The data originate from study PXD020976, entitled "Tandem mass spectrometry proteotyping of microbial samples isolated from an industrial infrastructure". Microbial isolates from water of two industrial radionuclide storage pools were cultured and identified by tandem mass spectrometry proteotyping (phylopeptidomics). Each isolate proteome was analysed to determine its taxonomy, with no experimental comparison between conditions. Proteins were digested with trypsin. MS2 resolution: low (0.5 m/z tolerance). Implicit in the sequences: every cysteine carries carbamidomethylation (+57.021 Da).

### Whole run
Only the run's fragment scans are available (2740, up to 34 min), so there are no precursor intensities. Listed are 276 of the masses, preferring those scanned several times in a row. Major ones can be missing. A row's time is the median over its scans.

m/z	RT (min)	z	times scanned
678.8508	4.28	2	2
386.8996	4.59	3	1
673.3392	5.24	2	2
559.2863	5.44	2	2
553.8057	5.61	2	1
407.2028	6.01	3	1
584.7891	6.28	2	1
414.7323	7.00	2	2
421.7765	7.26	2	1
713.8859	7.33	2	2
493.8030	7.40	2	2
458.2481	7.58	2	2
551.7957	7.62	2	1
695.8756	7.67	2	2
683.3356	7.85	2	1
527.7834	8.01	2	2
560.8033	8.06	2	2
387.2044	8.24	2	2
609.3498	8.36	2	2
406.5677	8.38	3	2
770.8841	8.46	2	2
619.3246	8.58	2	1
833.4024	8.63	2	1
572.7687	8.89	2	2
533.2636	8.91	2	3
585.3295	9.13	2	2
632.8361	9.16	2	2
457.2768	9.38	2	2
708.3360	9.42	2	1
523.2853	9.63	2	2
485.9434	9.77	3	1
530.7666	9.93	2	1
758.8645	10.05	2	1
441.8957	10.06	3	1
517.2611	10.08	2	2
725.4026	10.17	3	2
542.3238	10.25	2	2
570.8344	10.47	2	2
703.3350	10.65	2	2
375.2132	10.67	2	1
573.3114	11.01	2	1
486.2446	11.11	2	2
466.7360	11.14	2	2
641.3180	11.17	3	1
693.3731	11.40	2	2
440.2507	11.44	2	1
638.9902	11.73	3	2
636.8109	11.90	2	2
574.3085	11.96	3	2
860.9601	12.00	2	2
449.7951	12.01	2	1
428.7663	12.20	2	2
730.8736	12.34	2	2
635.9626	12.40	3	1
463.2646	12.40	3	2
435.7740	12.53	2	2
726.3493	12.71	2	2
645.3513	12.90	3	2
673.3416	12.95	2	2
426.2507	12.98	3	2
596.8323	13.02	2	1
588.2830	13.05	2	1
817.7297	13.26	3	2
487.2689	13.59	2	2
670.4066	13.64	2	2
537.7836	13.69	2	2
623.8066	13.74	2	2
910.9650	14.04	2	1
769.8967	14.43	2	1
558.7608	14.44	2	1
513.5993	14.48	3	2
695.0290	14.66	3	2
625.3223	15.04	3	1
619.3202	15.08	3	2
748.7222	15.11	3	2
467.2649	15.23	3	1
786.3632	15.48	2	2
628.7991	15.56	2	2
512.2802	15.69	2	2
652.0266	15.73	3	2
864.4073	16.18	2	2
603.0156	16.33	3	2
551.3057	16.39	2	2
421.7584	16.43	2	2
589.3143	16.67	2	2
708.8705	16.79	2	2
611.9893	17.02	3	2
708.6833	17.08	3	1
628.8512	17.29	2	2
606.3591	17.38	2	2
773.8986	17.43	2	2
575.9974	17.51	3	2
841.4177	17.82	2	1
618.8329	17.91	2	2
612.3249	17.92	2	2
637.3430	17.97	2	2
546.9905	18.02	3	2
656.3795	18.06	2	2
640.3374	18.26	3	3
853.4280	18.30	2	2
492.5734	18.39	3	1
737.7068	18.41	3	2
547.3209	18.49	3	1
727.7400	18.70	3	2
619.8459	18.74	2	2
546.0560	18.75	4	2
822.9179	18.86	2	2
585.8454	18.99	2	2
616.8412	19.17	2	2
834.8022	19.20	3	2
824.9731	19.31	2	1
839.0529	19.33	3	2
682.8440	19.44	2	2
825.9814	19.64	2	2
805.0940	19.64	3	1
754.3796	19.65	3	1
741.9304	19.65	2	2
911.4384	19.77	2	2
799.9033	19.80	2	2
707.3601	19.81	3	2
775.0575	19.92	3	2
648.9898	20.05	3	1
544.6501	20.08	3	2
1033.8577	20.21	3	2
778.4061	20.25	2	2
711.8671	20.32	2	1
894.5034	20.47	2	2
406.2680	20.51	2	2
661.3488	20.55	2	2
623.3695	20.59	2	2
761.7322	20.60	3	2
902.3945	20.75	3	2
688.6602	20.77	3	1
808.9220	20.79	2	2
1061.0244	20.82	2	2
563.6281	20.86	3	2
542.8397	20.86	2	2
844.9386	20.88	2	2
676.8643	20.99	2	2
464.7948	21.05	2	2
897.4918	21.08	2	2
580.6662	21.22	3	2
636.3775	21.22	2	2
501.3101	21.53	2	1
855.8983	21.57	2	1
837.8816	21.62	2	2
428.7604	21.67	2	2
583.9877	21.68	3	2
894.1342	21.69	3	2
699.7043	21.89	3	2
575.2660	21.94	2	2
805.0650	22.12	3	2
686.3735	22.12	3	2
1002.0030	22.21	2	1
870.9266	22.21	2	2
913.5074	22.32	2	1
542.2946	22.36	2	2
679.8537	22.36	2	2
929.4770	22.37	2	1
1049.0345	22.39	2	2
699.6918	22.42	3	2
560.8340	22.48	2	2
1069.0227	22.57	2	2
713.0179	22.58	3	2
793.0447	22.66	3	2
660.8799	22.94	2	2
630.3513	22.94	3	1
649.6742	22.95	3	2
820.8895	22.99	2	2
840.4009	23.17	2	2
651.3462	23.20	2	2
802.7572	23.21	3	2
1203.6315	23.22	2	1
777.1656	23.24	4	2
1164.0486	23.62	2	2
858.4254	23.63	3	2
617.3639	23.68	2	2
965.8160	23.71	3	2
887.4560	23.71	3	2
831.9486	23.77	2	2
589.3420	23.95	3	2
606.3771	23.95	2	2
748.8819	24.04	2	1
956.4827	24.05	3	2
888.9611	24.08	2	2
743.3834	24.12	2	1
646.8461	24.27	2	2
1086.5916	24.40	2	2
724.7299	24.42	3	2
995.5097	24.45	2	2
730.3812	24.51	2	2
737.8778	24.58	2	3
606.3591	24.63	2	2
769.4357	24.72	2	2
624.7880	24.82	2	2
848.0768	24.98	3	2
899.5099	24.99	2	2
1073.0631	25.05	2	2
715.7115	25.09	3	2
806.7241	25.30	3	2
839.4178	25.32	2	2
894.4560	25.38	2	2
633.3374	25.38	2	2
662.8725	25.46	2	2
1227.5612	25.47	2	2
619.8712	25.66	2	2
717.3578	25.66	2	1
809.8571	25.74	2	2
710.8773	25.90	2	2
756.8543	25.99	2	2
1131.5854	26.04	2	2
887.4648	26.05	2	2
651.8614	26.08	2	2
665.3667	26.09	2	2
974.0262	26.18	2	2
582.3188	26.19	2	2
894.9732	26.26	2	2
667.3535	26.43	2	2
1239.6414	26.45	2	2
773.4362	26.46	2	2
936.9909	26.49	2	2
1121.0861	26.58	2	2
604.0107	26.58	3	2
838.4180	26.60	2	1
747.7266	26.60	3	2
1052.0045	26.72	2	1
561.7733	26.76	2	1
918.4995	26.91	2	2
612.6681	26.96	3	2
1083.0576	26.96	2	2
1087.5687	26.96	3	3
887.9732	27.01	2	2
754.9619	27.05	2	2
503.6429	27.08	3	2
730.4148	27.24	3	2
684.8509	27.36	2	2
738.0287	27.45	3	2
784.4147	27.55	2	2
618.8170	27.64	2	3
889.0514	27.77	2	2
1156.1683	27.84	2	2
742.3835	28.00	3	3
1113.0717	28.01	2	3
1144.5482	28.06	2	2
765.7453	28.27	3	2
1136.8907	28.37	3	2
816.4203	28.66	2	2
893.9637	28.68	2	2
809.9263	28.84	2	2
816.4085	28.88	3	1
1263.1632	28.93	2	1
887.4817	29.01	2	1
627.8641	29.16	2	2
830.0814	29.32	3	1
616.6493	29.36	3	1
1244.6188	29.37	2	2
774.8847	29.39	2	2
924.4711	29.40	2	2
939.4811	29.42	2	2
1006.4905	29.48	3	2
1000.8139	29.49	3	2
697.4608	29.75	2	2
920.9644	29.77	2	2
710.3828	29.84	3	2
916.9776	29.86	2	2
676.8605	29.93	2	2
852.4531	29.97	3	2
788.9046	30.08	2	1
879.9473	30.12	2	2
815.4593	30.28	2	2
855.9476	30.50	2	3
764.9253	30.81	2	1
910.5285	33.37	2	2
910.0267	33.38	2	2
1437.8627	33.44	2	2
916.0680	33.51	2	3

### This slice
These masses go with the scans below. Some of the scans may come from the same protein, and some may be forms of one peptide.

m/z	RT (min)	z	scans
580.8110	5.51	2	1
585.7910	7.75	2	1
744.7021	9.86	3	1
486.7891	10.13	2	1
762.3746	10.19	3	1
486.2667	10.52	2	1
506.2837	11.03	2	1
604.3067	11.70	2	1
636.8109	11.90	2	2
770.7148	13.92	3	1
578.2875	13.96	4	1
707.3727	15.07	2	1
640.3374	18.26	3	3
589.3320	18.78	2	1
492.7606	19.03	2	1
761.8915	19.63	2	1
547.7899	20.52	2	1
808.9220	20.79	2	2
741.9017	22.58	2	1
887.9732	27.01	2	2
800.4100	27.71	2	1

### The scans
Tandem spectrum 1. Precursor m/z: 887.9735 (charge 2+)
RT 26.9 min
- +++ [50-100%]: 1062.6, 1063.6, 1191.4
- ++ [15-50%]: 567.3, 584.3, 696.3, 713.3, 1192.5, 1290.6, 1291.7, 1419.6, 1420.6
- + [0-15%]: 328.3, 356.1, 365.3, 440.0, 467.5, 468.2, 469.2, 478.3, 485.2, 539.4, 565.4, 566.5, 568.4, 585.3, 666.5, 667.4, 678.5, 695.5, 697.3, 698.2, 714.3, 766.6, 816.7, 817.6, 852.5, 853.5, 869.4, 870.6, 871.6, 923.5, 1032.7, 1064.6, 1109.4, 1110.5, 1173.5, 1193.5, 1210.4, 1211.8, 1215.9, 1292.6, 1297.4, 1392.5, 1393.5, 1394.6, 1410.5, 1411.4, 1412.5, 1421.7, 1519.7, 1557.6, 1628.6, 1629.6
Peak assignments:
- 365.3: y(3)
- 478.3: y(4)
- 565.4: y(5)
- 666.5: y(6)
- 1062.6: y(9)
- 1191.4: y(10)
- 1290.6: y(11)
- 1419.6: y(12)
- 356.1: b(4)
- 485.2: b(5)
- 584.3: b(6)
- 713.3: b(7)
- 923.5: b(9)
- 1109.4: b(10)
- 1173.5: y(10)-H2O
- 468.2: b(5)-NH3
- 567.3: b(6)-NH3
- 696.3: b(7)-NH3
- 328.3: a(4)
- 469.2: b(5)-NH3 isotope
- 568.4: b(6)-NH3 isotope
- 585.3: b(6) isotope
- 667.4: y(6) isotope
- 697.3: b(7)-NH3 isotope
- 714.3: b(7) isotope
- 1063.6: y(9) isotope
- 1110.5: b(10) isotope
- 1192.5: y(10) isotope
- 1291.7: y(11) isotope
- 1420.6: y(12) isotope
Match: AANVEVEPIWTSIFAK (very high)

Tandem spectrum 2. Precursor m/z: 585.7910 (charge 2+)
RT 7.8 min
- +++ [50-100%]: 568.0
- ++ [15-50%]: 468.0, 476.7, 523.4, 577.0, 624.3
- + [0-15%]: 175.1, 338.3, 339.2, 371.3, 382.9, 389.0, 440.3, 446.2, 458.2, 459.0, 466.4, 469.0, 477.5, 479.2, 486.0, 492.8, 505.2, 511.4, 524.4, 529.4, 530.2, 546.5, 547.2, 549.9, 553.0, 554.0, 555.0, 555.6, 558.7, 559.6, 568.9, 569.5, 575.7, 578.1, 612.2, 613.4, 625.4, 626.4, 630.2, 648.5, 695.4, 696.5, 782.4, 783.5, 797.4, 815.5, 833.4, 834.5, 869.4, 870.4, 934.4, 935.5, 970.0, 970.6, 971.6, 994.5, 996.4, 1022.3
Peak assignments:
- 338.3: y(2)
- 466.4: y(3)
- 523.4: y(4)
- 624.3: y(5)
- 695.4: y(6)
- 782.4: y(7)
- 869.4: y(8)
- 970.6: y(9)
- 486.0: y(9)^2
- 547.2: b(6)
- 648.5: b(7)
- 833.4: b(9)
- 996.4: b(10)
- 630.2: b(7)-H2O
- 815.5: b(9)-H2O
- 476.7: y(9)-H2O^2 or b(5)
- 577.0: p-H2O^2
- 524.4: y(4) isotope
- 625.4: y(5) isotope
- 696.5: y(6) isotope
- 783.5: y(7) isotope
- 834.5: b(9) isotope
- 870.4: y(8) isotope
- 971.6: y(9) isotope
Match: ISTSSATGQYR (very high)

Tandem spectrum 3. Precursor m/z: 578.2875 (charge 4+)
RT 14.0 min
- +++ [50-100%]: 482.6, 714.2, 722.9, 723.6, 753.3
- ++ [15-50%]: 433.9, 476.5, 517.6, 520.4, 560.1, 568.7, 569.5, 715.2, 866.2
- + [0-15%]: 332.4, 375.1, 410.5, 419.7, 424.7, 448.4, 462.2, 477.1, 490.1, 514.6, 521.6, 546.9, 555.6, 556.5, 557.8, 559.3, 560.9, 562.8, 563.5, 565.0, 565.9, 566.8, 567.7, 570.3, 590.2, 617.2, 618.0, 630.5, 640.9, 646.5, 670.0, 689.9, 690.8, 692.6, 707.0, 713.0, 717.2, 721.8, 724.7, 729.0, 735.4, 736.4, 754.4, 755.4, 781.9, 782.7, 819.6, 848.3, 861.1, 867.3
Peak assignments:
- 410.5: y(6)^2
- 517.6: y(8)^2
- 722.9: y(12)^2
- 482.6: y(12)^3
- 861.1: y(14)^2
- 375.1: b(4)
- 462.2: b(5)
- 590.2: b(6)
- 753.3: b(7)
- 735.4: b(7)-H2O
- 848.3: b(8)-H2O
- 630.5: b(12)-H2O^2
- 617.2: y(10)^2 or y(15)^3
- 713.0: y(18)^3 or b(19)^3
- 866.2: b(8) or b(16)-H2O^2
- 754.4: b(7) isotope
Match: SSEASQYLPNTVTIPCHHIR (very high)

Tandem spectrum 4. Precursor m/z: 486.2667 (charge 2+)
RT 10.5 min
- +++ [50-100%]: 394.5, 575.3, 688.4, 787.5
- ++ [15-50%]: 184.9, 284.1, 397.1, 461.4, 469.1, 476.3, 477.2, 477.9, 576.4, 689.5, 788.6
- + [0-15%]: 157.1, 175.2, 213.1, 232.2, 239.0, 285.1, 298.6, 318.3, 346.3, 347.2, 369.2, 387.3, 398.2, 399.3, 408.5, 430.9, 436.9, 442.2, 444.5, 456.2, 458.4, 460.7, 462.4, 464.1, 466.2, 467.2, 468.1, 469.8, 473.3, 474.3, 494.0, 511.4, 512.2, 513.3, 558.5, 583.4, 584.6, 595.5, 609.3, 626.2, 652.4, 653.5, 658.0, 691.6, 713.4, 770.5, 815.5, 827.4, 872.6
Peak assignments:
- 175.2: y(1)
- 232.2: y(2)
- 346.3: y(3)
- 461.4: y(4)
- 575.3: y(5)
- 688.4: y(6)
- 787.5: y(7)
- 394.5: y(7)^2
- 284.1: b(3)
- 397.1: b(4)
- 511.4: b(5)
- 770.5: y(7)-NH3
- 398.2: b(4) isotope
- 462.4: y(4) isotope
- 576.4: y(5) isotope
- 689.5: y(6) isotope
- 788.6: y(7) isotope
Match: ALVLNDNGR (very high)

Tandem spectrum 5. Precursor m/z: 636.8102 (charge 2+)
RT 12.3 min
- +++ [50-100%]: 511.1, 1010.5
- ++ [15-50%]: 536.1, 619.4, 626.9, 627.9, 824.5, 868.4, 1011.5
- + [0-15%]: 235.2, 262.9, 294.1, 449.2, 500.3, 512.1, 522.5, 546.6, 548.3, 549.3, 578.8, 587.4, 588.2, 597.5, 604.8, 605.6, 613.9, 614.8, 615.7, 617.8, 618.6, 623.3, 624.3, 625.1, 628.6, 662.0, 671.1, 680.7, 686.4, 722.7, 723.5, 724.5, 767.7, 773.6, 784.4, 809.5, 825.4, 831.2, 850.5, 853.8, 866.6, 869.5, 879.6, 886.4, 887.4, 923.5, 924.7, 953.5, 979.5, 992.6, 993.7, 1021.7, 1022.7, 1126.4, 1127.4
Peak assignments:
- 294.1: y(2)
- 723.5: y(6)
- 824.5: y(7)
- 953.5: y(8)
- 1010.5: y(9)
- 587.4: y(10)^2
- 262.9: b(2)
- 449.2: b(4)
- 979.5: b(9)
- 1126.4: b(10)
- 992.6: y(9)-H2O
- 235.2: a(2)
- 619.4: b(6)-H2O or y(5)-NH3
- 627.9: p-H2O^2
- 724.5: y(6) isotope
- 825.4: y(7) isotope
- 993.7: y(9)-H2O isotope
- 1011.5: y(9) isotope
Match: VYGETSNEVFK (very high)

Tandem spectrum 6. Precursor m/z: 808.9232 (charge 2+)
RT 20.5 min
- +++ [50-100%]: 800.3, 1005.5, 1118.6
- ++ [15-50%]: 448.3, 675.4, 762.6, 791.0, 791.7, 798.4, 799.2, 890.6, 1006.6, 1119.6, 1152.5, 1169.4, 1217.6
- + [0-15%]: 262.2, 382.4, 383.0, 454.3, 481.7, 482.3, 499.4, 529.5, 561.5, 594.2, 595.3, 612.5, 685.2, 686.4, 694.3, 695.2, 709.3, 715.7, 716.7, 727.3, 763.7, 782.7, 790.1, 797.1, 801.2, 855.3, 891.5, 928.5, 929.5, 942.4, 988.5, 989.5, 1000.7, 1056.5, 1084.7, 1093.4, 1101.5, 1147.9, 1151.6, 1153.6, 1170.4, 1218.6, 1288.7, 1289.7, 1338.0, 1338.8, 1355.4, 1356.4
Peak assignments:
- 262.2: y(2)
- 448.3: y(3)
- 561.5: y(4)
- 675.4: y(5)
- 762.6: y(6)
- 890.6: y(7)
- 1005.5: y(8)
- 1118.6: y(9)
- 1217.6: y(10)
- 1288.7: y(11)
- 499.4: b(5)
- 612.5: b(6)
- 727.3: b(7)
- 855.3: b(8)
- 942.4: b(9)
- 1056.5: b(10)
- 988.5: y(8)-NH3
- 1101.5: y(9)-NH3
- 382.4: b(4)-H2O
- 383.0: b(4)-NH3
- 482.3: b(5)-NH3
- 594.2: b(6)-H2O
- 595.3: b(6)-NH3
- 709.3: b(7)-H2O
- 1151.6: b(11)-H2O
- 1152.5: b(11)-NH3
- 1338.8: b(12)-NH3
- 800.3: p-H2O^2
- 763.7: y(6) isotope
- 891.5: y(7) isotope
- 1006.6: y(8) isotope
- 1119.6: y(9) isotope
- 1153.6: b(11)-NH3 isotope
- 1218.6: y(10) isotope
- 1289.7: y(11) isotope
Match: QSLAVIDQSNLWSR (very high)

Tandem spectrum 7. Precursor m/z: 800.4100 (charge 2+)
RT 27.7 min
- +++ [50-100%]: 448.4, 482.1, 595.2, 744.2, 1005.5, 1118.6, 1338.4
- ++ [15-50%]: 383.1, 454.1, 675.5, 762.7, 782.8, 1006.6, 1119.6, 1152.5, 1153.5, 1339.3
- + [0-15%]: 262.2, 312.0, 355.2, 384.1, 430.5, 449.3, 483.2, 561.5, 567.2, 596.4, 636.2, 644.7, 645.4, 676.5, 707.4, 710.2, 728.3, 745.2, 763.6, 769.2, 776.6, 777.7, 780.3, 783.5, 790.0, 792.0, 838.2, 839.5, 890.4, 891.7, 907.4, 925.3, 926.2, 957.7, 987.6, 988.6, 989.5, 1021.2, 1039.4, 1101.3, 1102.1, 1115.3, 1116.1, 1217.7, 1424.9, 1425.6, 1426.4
Compared with scan 6, the neutral mass is about 17.03 Da lighter. Shared peaks include scan 6's y(3), y(4), y(5), y(6), y(7), y(8), y(9) and y(10). Moved by the same mass: scan 6's b(5) to 482.1, b(6) to 595.2, b(8) to 838.2, b(9) to 925.3, b(10) to 1039.4.
Peak assignments:
- 262.2: y(2)
- 448.4: y(3)
- 561.5: y(4)
- 675.5: y(5)
- 762.7: y(6)
- 890.4: y(7)
- 1005.5: y(8)
- 1118.6: y(9)
- 1217.7: y(10)
- 312.0: b(3)
- 383.1: b(4)
- 482.1: b(5)
- 595.2: b(6)
- 838.2: b(8)
- 925.3: b(9)
- 1039.4: b(10)
- 1152.5: b(11)
- 1338.4: b(12)
- 1425.6: b(13)
- 988.6: y(8)-NH3
- 907.4: b(9)-H2O
- 355.2: a(4)
- 454.1: a(5)
- 384.1: b(4) isotope
- 449.3: y(3) isotope
- 483.2: b(5) isotope
- 596.4: b(6) isotope
- 676.5: y(5) isotope
- 763.6: y(6) isotope
- 926.2: b(9) isotope
- 989.5: y(8)-NH3 isotope
- 1006.6: y(8) isotope
- 1119.6: y(9) isotope
- 1153.5: b(11) isotope
- 1339.3: b(12) isotope
- 1426.4: b(13) isotope
Match: (-17.03)-QSLAVIDQSNLWSR (very high)

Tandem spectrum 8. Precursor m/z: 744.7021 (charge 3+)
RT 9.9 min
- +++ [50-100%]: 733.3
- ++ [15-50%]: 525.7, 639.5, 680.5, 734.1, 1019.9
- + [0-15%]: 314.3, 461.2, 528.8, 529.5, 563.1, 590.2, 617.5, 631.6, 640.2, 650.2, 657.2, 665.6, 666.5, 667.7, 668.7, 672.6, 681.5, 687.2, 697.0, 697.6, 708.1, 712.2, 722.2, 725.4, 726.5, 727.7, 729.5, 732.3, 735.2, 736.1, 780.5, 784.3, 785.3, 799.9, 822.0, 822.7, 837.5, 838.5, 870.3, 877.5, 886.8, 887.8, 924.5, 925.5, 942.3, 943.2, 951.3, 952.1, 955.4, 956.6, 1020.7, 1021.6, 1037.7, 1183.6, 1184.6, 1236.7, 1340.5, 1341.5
Peak assignments:
- 665.6: y(7)
- 780.5: y(8)
- 525.7: y(10)^2
- 639.5: y(12)^2
- 697.0: y(13)^2
- 822.0: y(15)^2
- 886.8: y(16)^2
- 951.3: y(17)^2
- 1019.9: y(18)^2
- 680.5: y(18)^3
- 461.2: b(4)
- 1183.6: b(10)
- 314.3: b(3)-H2O
- 666.5: y(7) isotope
- 1184.6: b(10) isotope
Match: GHHEEHIDVEIRDGPAPAPR (very high)

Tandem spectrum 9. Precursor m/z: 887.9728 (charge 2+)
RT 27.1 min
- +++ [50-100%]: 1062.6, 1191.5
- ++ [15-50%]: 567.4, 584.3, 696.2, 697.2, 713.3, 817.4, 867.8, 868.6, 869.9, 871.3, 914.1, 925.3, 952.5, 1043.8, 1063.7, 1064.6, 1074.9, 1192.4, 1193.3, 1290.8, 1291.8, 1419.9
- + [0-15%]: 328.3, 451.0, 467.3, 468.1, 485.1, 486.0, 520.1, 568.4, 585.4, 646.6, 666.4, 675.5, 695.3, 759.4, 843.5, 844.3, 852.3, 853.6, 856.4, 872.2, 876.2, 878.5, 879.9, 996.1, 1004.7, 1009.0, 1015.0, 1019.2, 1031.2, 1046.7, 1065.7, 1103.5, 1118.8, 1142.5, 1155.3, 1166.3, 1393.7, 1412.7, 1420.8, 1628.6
The same precursor as scan 1 and at about the same time. Shared peaks include scan 1's b(5), b(6), b(7), y(6), y(9), y(10), y(11) and y(12).
Peak assignments:
- 666.4: y(6)
- 852.3: y(7)
- 1062.6: y(9)
- 1191.5: y(10)
- 1290.8: y(11)
- 1419.9: y(12)
- 485.1: b(5)
- 584.3: b(6)
- 713.3: b(7)
- 1628.6: b(15)
- 843.5: y(15)-H2O^2
- 467.3: b(5)-H2O
- 468.1: b(5)-NH3
- 567.4: b(6)-NH3
- 695.3: b(7)-H2O
- 696.2: b(7)-NH3
- 1393.7: b(13)-NH3
- 328.3: a(4)
- 879.9: p-NH3^2
- 568.4: b(6)-NH3 isotope
- 697.2: b(7)-NH3 isotope
- 1063.7: y(9) isotope
- 1192.4: y(10) isotope
- 1291.8: y(11) isotope
- 1420.8: y(12) isotope
Match: AANVEVEPIWTSIFAK (very high)

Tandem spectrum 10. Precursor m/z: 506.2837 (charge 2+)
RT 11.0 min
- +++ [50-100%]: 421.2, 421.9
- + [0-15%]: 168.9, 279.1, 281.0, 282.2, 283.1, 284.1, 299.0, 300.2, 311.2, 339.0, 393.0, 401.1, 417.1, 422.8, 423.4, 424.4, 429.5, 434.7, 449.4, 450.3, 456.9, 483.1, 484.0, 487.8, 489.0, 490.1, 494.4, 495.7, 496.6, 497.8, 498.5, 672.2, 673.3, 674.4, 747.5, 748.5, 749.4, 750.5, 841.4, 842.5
Peak assignments:
- 673.3: y(6)
- 841.4: y(8)
- 421.2: y(8)^2
- 456.9: y(9)^2
- 339.0: b(4)
- 674.4: y(6) isotope
- 842.5: y(8) isotope
Match: VAPAPFPQGK (moderate)

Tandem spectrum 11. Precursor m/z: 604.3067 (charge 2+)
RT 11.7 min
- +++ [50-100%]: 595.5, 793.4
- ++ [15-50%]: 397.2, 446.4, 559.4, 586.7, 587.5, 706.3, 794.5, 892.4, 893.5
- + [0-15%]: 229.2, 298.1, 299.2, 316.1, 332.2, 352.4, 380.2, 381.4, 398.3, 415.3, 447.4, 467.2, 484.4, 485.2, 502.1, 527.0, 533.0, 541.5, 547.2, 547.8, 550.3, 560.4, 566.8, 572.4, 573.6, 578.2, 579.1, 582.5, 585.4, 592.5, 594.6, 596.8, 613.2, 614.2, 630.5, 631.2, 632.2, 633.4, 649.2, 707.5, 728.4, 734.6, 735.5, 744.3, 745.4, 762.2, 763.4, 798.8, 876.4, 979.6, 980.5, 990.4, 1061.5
Peak assignments:
- 332.2: y(3)
- 446.4: y(4)
- 559.4: y(5)
- 706.3: y(6)
- 793.4: y(7)
- 892.4: y(8)
- 979.6: y(9)
- 229.2: b(3)
- 316.1: b(4)
- 415.3: b(5)
- 502.1: b(6)
- 649.2: b(7)
- 762.2: b(8)
- 876.4: b(9)
- 990.4: b(10)
- 1061.5: b(11)
- 298.1: b(4)-H2O
- 484.4: b(6)-H2O
- 631.2: b(7)-H2O
- 632.2: b(7)-NH3
- 744.3: b(8)-H2O
- 745.4: b(8)-NH3
- 397.2: b(5)-H2O or y(7)^2
- 595.5: p-H2O^2
- 447.4: y(4) isotope
- 560.4: y(5) isotope
- 707.5: y(6) isotope
- 763.4: b(8) isotope
- 794.5: y(7) isotope
- 893.5: y(8) isotope
- 980.5: y(9) isotope
Match: NGGSVSFINNAK (very high)

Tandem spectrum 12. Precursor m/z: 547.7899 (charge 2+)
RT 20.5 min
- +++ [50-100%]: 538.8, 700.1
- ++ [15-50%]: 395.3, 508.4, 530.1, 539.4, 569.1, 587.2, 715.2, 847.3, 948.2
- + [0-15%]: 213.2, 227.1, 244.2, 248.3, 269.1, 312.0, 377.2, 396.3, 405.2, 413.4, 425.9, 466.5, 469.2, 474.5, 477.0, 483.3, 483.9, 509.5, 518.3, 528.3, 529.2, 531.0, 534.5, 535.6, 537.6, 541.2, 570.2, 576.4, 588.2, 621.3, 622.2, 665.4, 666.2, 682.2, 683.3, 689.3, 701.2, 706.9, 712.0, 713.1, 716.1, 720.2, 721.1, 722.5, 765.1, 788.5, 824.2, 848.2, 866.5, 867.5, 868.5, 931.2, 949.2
Peak assignments:
- 248.3: y(2)
- 395.3: y(3)
- 508.4: y(4)
- 621.3: y(5)
- 722.5: y(6)
- 483.3: y(8)^2
- 587.2: b(5)
- 700.1: b(6)
- 847.3: b(7)
- 948.2: b(8)
- 569.1: b(5)-H2O
- 682.2: b(6)-H2O
- 474.5: y(8)-H2O^2 or b(4)
- 538.8: p-H2O^2
- 396.3: y(3) isotope
- 509.5: y(4) isotope
- 588.2: b(5) isotope
- 622.2: y(5) isotope
- 701.2: b(6) isotope
- 848.2: b(7) isotope
- 949.2: b(8) isotope
Match: (+42.01)-SDQTIIFTK (very high)

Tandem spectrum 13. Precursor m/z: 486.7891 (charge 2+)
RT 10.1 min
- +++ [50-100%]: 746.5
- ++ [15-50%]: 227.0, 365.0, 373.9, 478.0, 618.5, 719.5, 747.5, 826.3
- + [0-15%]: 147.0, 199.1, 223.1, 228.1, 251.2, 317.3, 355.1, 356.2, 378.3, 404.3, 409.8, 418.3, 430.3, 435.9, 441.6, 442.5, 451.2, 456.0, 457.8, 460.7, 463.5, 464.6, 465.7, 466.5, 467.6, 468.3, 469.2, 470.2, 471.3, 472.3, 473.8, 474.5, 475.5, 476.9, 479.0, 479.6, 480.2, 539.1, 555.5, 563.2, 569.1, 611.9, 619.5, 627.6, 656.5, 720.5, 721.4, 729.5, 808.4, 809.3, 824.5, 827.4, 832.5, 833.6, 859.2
Peak assignments:
- 147.0: y(1)
- 317.3: y(3)
- 418.3: y(4)
- 618.5: y(6)
- 746.5: y(7)
- 373.9: y(7)^2
- 227.0: b(2)
- 355.1: b(3)
- 826.3: b(8)
- 808.4: b(8)-H2O
- 199.1: a(2)
- 478.0: p-H2O^2
- 619.5: y(6) isotope
- 747.5: y(7) isotope
- 827.4: b(8) isotope
Match: LLQEATAVK (very high)

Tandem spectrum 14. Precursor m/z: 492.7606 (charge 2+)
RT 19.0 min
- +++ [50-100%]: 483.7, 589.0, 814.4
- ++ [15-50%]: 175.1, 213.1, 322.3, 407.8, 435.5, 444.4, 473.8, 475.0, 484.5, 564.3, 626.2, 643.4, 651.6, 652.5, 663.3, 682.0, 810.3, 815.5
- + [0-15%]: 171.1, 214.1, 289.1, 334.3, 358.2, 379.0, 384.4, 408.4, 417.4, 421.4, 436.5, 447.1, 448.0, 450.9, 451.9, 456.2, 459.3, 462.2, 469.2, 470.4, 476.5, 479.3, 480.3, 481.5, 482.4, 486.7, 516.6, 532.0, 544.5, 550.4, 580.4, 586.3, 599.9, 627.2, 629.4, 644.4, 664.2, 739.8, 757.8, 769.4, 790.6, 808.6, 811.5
Peak assignments:
- 175.1: y(1)
- 322.3: y(2)
- 435.5: y(3)
- 564.3: y(4)
- 651.6: y(5)
- 814.4: y(6)
- 407.8: y(6)^2
- 171.1: b(2)
- 334.3: b(3)
- 421.4: b(4)
- 550.4: b(5)
- 663.3: b(6)
- 810.3: b(7)
- 483.7: p-H2O^2
- 436.5: y(3) isotope
- 652.5: y(5) isotope
- 664.2: b(6) isotope
- 811.5: b(7) isotope
- 815.5: y(6) isotope
Match: GIYSEIFR (very high)

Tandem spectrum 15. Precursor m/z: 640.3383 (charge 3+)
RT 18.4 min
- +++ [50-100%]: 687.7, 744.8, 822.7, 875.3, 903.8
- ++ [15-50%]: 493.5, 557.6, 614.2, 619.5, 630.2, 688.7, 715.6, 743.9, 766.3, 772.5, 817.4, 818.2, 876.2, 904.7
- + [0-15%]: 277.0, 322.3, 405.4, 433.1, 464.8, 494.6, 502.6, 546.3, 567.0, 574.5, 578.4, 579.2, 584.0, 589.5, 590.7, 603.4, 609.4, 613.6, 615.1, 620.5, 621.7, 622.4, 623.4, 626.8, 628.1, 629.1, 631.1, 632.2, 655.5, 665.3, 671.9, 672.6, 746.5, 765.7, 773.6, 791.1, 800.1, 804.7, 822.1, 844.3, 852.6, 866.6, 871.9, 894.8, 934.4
Peak assignments:
- 772.5: y(6)
- 464.8: y(7)^2
- 493.5: y(8)^2
- 557.6: y(9)^2
- 614.2: y(10)^2
- 687.7: y(11)^2
- 743.9: y(12)^2
- 817.4: y(13)^2
- 875.3: y(14)^2
- 584.0: y(14)^3
- 903.8: y(15)^2
- 433.1: b(4)
- 546.3: b(5)
- 934.4: b(8)
- 574.5: b(10)^2
- 773.6: y(6) isotope
Match: IGDFLM(+15.99)LQGRPCQVIR (very high)

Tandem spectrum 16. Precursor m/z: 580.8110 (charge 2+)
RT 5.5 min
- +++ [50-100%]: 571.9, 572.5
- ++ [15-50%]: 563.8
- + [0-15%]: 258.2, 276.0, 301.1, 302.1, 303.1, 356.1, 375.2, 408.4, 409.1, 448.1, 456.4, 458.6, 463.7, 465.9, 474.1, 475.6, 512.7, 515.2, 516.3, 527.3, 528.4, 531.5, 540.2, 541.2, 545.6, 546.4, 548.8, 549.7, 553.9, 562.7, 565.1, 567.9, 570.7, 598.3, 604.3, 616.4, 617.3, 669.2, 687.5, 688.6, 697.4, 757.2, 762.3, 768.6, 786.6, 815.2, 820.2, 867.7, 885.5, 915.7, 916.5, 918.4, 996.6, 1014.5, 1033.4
Peak assignments: none
Match: unidentified

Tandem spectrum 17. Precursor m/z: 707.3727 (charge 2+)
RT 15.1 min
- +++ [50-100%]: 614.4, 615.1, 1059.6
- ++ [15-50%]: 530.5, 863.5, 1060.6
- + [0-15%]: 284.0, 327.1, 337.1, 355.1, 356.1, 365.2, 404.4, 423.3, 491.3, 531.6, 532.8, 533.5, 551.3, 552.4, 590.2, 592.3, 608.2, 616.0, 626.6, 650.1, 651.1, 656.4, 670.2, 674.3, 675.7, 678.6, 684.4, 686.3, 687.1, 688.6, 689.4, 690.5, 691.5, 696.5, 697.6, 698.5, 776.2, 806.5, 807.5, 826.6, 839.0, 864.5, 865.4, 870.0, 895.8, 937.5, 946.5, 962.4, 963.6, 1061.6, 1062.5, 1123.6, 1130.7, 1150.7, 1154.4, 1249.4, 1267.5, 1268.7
Peak assignments:
- 806.5: y(7)
- 863.5: y(8)
- 962.4: y(9)
- 1059.6: y(10)
- 530.5: y(10)^2
- 1130.7: y(11)
- 614.4: y(12)^2
- 650.1: y(13)^2
- 284.0: b(3)
- 355.1: b(4)
- 551.3: b(6)
- 608.2: b(7)
- 1267.5: b(13)
- 327.1: a(4)
- 356.1: b(4) isotope
- 552.4: b(6) isotope
- 807.5: y(7) isotope
- 864.5: y(8) isotope
- 1060.6: y(10) isotope
- 1268.7: b(13) isotope
Match: DAPAPVGPYSQAIK (very high)

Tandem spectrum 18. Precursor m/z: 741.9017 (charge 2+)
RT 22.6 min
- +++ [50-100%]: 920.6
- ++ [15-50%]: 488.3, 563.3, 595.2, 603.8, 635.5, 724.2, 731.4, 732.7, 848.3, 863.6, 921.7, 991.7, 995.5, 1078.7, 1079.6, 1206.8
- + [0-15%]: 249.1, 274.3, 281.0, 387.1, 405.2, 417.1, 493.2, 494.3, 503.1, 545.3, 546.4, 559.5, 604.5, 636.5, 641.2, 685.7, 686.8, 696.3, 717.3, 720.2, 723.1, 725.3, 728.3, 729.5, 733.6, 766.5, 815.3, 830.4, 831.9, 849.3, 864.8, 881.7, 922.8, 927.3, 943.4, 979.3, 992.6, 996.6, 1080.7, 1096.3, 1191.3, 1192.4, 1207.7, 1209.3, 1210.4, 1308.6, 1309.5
Peak assignments:
- 274.3: y(2)
- 488.3: y(4)
- 635.5: y(5)
- 863.6: y(7)
- 920.6: y(8)
- 991.7: y(9)
- 1078.7: y(10)
- 1206.8: y(11)
- 603.8: y(11)^2
- 405.2: b(3)
- 563.3: b(5)
- 995.5: b(9)
- 595.2: y(11)-H2O^2
- 545.3: b(5)-H2O
- 830.4: b(8)-H2O
- 249.1: a(2)
- 636.5: y(5) isotope
- 864.8: y(7) isotope
- 921.7: y(8) isotope
- 992.6: y(9) isotope
- 996.6: b(9) isotope
- 1207.7: y(11) isotope
Match: YIQSAGDIFTIVR (very high)

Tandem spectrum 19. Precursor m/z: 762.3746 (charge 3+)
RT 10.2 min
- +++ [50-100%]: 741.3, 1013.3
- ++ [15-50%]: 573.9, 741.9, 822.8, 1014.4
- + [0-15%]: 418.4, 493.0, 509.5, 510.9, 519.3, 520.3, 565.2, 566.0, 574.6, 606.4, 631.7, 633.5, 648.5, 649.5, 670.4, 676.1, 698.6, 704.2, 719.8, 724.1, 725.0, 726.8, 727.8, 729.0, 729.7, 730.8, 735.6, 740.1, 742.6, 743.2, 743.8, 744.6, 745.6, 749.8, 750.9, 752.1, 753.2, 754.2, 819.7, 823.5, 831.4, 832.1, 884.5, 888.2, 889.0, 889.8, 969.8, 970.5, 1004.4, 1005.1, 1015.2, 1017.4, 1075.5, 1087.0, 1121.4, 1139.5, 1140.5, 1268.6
Peak assignments: none
Match: no reliable match

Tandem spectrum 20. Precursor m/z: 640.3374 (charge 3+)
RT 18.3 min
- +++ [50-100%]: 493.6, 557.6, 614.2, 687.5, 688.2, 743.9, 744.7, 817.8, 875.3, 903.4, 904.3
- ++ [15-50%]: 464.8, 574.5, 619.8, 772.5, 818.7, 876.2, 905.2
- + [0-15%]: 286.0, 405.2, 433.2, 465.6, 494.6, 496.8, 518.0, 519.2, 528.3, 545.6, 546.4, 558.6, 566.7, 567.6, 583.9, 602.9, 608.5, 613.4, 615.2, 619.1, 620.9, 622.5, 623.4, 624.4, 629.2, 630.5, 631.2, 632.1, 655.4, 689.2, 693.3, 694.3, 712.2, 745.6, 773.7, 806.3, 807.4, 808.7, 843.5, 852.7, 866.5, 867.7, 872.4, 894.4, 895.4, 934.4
Same precursor as scan 15 and at about the same time. Shared peaks include that scan's y(8)^2, y(9)^2, y(10)^2, y(11)^2, y(12)^2, y(13)^2, y(14)^2 and y(15)^2.
Peak assignments:
- 772.5: y(6)
- 464.8: y(7)^2
- 493.6: y(8)^2
- 557.6: y(9)^2
- 614.2: y(10)^2
- 687.5: y(11)^2
- 743.9: y(12)^2
- 817.8: y(13)^2
- 545.6: y(13)^3
- 875.3: y(14)^2
- 903.4: y(15)^2
- 286.0: b(3)
- 433.2: b(4)
- 546.4: b(5)
- 693.3: b(6)
- 806.3: b(7)
- 934.4: b(8)
- 574.5: b(10)^2
- 528.3: b(5)-H2O
- 405.2: a(4)
- 773.7: y(6) isotope
Match: IGDFLM(+15.99)LQGRPCQVIR (very high)

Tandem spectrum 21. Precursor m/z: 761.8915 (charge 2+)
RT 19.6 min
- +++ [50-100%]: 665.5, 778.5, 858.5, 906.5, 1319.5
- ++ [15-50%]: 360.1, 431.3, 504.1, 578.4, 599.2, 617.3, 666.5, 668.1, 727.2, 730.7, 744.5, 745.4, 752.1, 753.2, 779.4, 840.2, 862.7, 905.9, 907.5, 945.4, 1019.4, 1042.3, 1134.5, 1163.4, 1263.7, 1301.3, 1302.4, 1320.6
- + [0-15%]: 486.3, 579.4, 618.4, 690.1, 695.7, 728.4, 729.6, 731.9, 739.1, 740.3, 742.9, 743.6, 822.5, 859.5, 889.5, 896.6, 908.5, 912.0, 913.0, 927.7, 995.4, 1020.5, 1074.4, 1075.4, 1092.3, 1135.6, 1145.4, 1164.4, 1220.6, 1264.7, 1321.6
Peak assignments:
- 360.1: y(4)
- 431.3: y(5)
- 578.4: y(6)
- 665.5: y(7)
- 778.5: y(8)
- 906.5: y(9)
- 1019.4: y(10)
- 1134.5: y(11)
- 1263.7: y(12)
- 668.1: y(13)^2
- 504.1: b(5)
- 617.3: b(6)
- 745.4: b(7)
- 858.5: b(8)
- 945.4: b(9)
- 1163.4: b(11)
- 1220.6: b(12)
- 1319.5: b(13)
- 889.5: y(9)-NH3
- 486.3: b(5)-H2O
- 599.2: b(6)-H2O
- 753.2: p-H2O^2
- 579.4: y(6) isotope
- 618.4: b(6) isotope
- 666.5: y(7) isotope
- 779.4: y(8) isotope
- 859.5: b(8) isotope
- 907.5: y(9) isotope
- 1020.5: y(10) isotope
- 1135.6: y(11) isotope
- 1164.4: b(11) isotope
- 1264.7: y(12) isotope
- 1320.6: b(13) isotope
Match: TSAQ(+0.98)DIQLSFAGVGK (high)

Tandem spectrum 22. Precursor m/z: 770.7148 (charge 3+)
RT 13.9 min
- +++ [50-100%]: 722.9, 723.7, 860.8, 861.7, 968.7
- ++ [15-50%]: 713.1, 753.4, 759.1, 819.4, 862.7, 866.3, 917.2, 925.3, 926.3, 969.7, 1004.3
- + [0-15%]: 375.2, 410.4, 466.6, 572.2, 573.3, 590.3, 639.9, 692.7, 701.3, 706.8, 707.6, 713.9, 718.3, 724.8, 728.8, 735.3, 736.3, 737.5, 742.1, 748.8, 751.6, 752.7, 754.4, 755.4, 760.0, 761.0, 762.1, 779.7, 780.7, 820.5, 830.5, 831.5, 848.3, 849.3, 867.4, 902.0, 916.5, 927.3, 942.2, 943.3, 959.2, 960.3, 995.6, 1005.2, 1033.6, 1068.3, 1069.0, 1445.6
Same neutral mass as scan 3, at another charge and at about the same time. Recurring here: that scan's b(4), b(6), b(7), y(6)^2, y(12)^2 and y(14)^2.
Peak assignments:
- 819.4: y(6)
- 410.4: y(6)^2
- 1033.6: y(8)
- 722.9: y(12)^2
- 779.7: y(13)^2
- 860.8: y(14)^2
- 925.3: y(15)^2
- 968.7: y(16)^2
- 1004.3: y(17)^2
- 375.2: b(4)
- 590.3: b(6)
- 753.4: b(7)
- 866.3: b(8)
- 572.2: b(6)-H2O
- 735.3: b(7)-H2O
- 848.3: b(8)-H2O
- 737.5: b(14)-H2O^2
- 706.8: y(18)-H2O^3 or b(19)-H2O^3
- 713.1: y(18)^3 or b(19)^3
- 754.4: b(7) isotope
- 820.5: y(6) isotope
- 867.4: b(8) isotope
Match: SSEASQYLPNTVTIPCHHIR (very high)

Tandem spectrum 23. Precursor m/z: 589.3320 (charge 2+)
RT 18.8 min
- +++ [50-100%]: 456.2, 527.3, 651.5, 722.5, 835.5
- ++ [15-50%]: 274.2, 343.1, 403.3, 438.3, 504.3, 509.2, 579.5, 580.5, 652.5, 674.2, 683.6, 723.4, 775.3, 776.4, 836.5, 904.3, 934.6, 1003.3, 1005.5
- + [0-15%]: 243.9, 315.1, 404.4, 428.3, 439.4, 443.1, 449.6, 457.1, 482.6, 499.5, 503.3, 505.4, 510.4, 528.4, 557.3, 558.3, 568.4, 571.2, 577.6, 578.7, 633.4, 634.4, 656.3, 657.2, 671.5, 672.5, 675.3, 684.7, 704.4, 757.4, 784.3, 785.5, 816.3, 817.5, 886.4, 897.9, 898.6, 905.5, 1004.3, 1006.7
Peak assignments:
- 274.2: y(2)
- 403.3: y(3)
- 504.3: y(4)
- 651.5: y(5)
- 722.5: y(6)
- 835.5: y(7)
- 934.6: y(8)
- 1005.5: y(9)
- 503.3: y(9)^2
- 243.9: b(3)
- 343.1: b(4)
- 456.2: b(5)
- 527.3: b(6)
- 674.2: b(7)
- 775.3: b(8)
- 904.3: b(9)
- 633.4: y(5)-H2O
- 634.4: y(5)-NH3
- 704.4: y(6)-H2O
- 817.5: y(7)-H2O
- 438.3: b(5)-H2O
- 509.2: b(6)-H2O
- 656.3: b(7)-H2O
- 757.4: b(8)-H2O
- 886.4: b(9)-H2O
- 315.1: a(4)
- 580.5: p-H2O^2
- 404.4: y(3) isotope
- 439.4: b(5)-H2O isotope
- 457.1: b(5) isotope
- 505.4: y(4) isotope
- 510.4: b(6)-H2O isotope
- 528.4: b(6) isotope
- 652.5: y(5) isotope
- 657.2: b(7)-H2O isotope
- 675.3: b(7) isotope
- 723.4: y(6) isotope
- 836.5: y(7) isotope
- 1006.7: y(9) isotope
Match: TAAVLAFTEVR (very high)

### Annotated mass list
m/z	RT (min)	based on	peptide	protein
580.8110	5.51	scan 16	unknown	-
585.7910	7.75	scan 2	ISTSSATGQYR	Woronin body major protein (A0A168FM40)
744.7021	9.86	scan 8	GHHEEHIDVEIRDGPAPAPR	Woronin body major protein (A0A168FM40)
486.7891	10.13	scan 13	LLQEATAVK	60S ribosomal protein L8 (A0A168IKB6)
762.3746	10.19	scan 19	unknown	-
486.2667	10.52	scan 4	ALVLNDNGR	Woronin body major protein (A0A168FM40)
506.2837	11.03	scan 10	VAPAPFPQGK (uncertain)	60S ribosomal protein L8 (A0A168IKB6), if the peptide is right
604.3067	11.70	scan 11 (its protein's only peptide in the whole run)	NGGSVSFINNAK	GPI-anchored cell wall organization protein Ecm33 (A0A168JCW4) (rests on one peptide)
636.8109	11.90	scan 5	VYGETSNEVFK	ATP synthase subunit gamma (A0A168HPZ0)
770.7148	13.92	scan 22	SSEASQYLPNTVTIPCHHIR	Woronin body major protein (A0A168FM40)
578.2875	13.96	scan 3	SSEASQYLPNTVTIPCHHIR	Woronin body major protein (A0A168FM40)
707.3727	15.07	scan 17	DAPAPVGPYSQAIK	Mitochodrial matrix protein HMF1 (A0A162L011)
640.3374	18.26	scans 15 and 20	IGDFLM(+15.99)LQGRPCQVIR	Woronin body major protein (A0A168FM40)
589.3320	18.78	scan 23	TAAVLAFTEVR	60S ribosomal protein L8 (A0A168IKB6)
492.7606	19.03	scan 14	GIYSEIFR	Sterol 24-C-methyltransferase (A0A168F8Z7)
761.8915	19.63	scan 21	TSAQ(+0.98)DIQLSFAGVGK	ATP synthase subunit gamma (A0A168HPZ0)
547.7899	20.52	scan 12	(+42.01)-SDQTIIFTK	Mitochodrial matrix protein HMF1 (A0A162L011)
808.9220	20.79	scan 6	QSLAVIDQSNLWSR	Woronin body major protein (A0A168FM40)
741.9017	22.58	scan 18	YIQSAGDIFTIVR	Sterol 24-C-methyltransferase (A0A168F8Z7)
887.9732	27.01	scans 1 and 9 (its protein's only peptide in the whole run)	AANVEVEPIWTSIFAK	Large ribosomal subunit protein P1 (A0A162MTL1) (rests on one peptide)
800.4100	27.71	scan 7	(-17.03)-QSLAVIDQSNLWSR	Woronin body major protein (A0A168FM40)

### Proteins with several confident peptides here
- Scans 2, 3, 4, 6, 7, 8, 15, 20 and 22: 6 peptides of Woronin body major protein (LEL_07355, A0A168FM40, Akanthomyces lecanii). These scans cover residues 388-407, 410-456, 515-528 and 542-550 of its 564 residues.
- Scans 5 and 21: 2 peptides of ATP synthase subunit gamma (LEL_04897, A0A168HPZ0, Akanthomyces lecanii). These scans cover residues 73-83 and 146-160 of its 301 residues.
- Scans 12 and 17: 2 peptides of Mitochodrial matrix protein HMF1 (LEL_01903, A0A162L011, Akanthomyces lecanii). These scans cover residues 2-24 of its 125 residues.
- Scans 13 and 23: 2 peptides of 60S ribosomal protein L8 (LEL_02850, A0A168IKB6, Akanthomyces lecanii). These scans cover residues 112-120 and 197-207 of its 262 residues. Scan 10 may belong here too.
- Scans 14 and 18: 2 peptides of Sterol 24-C-methyltransferase (LEL_06819, A0A168F8Z7, Akanthomyces lecanii). These scans cover residues 216-223 and 307-319 of its 380 residues.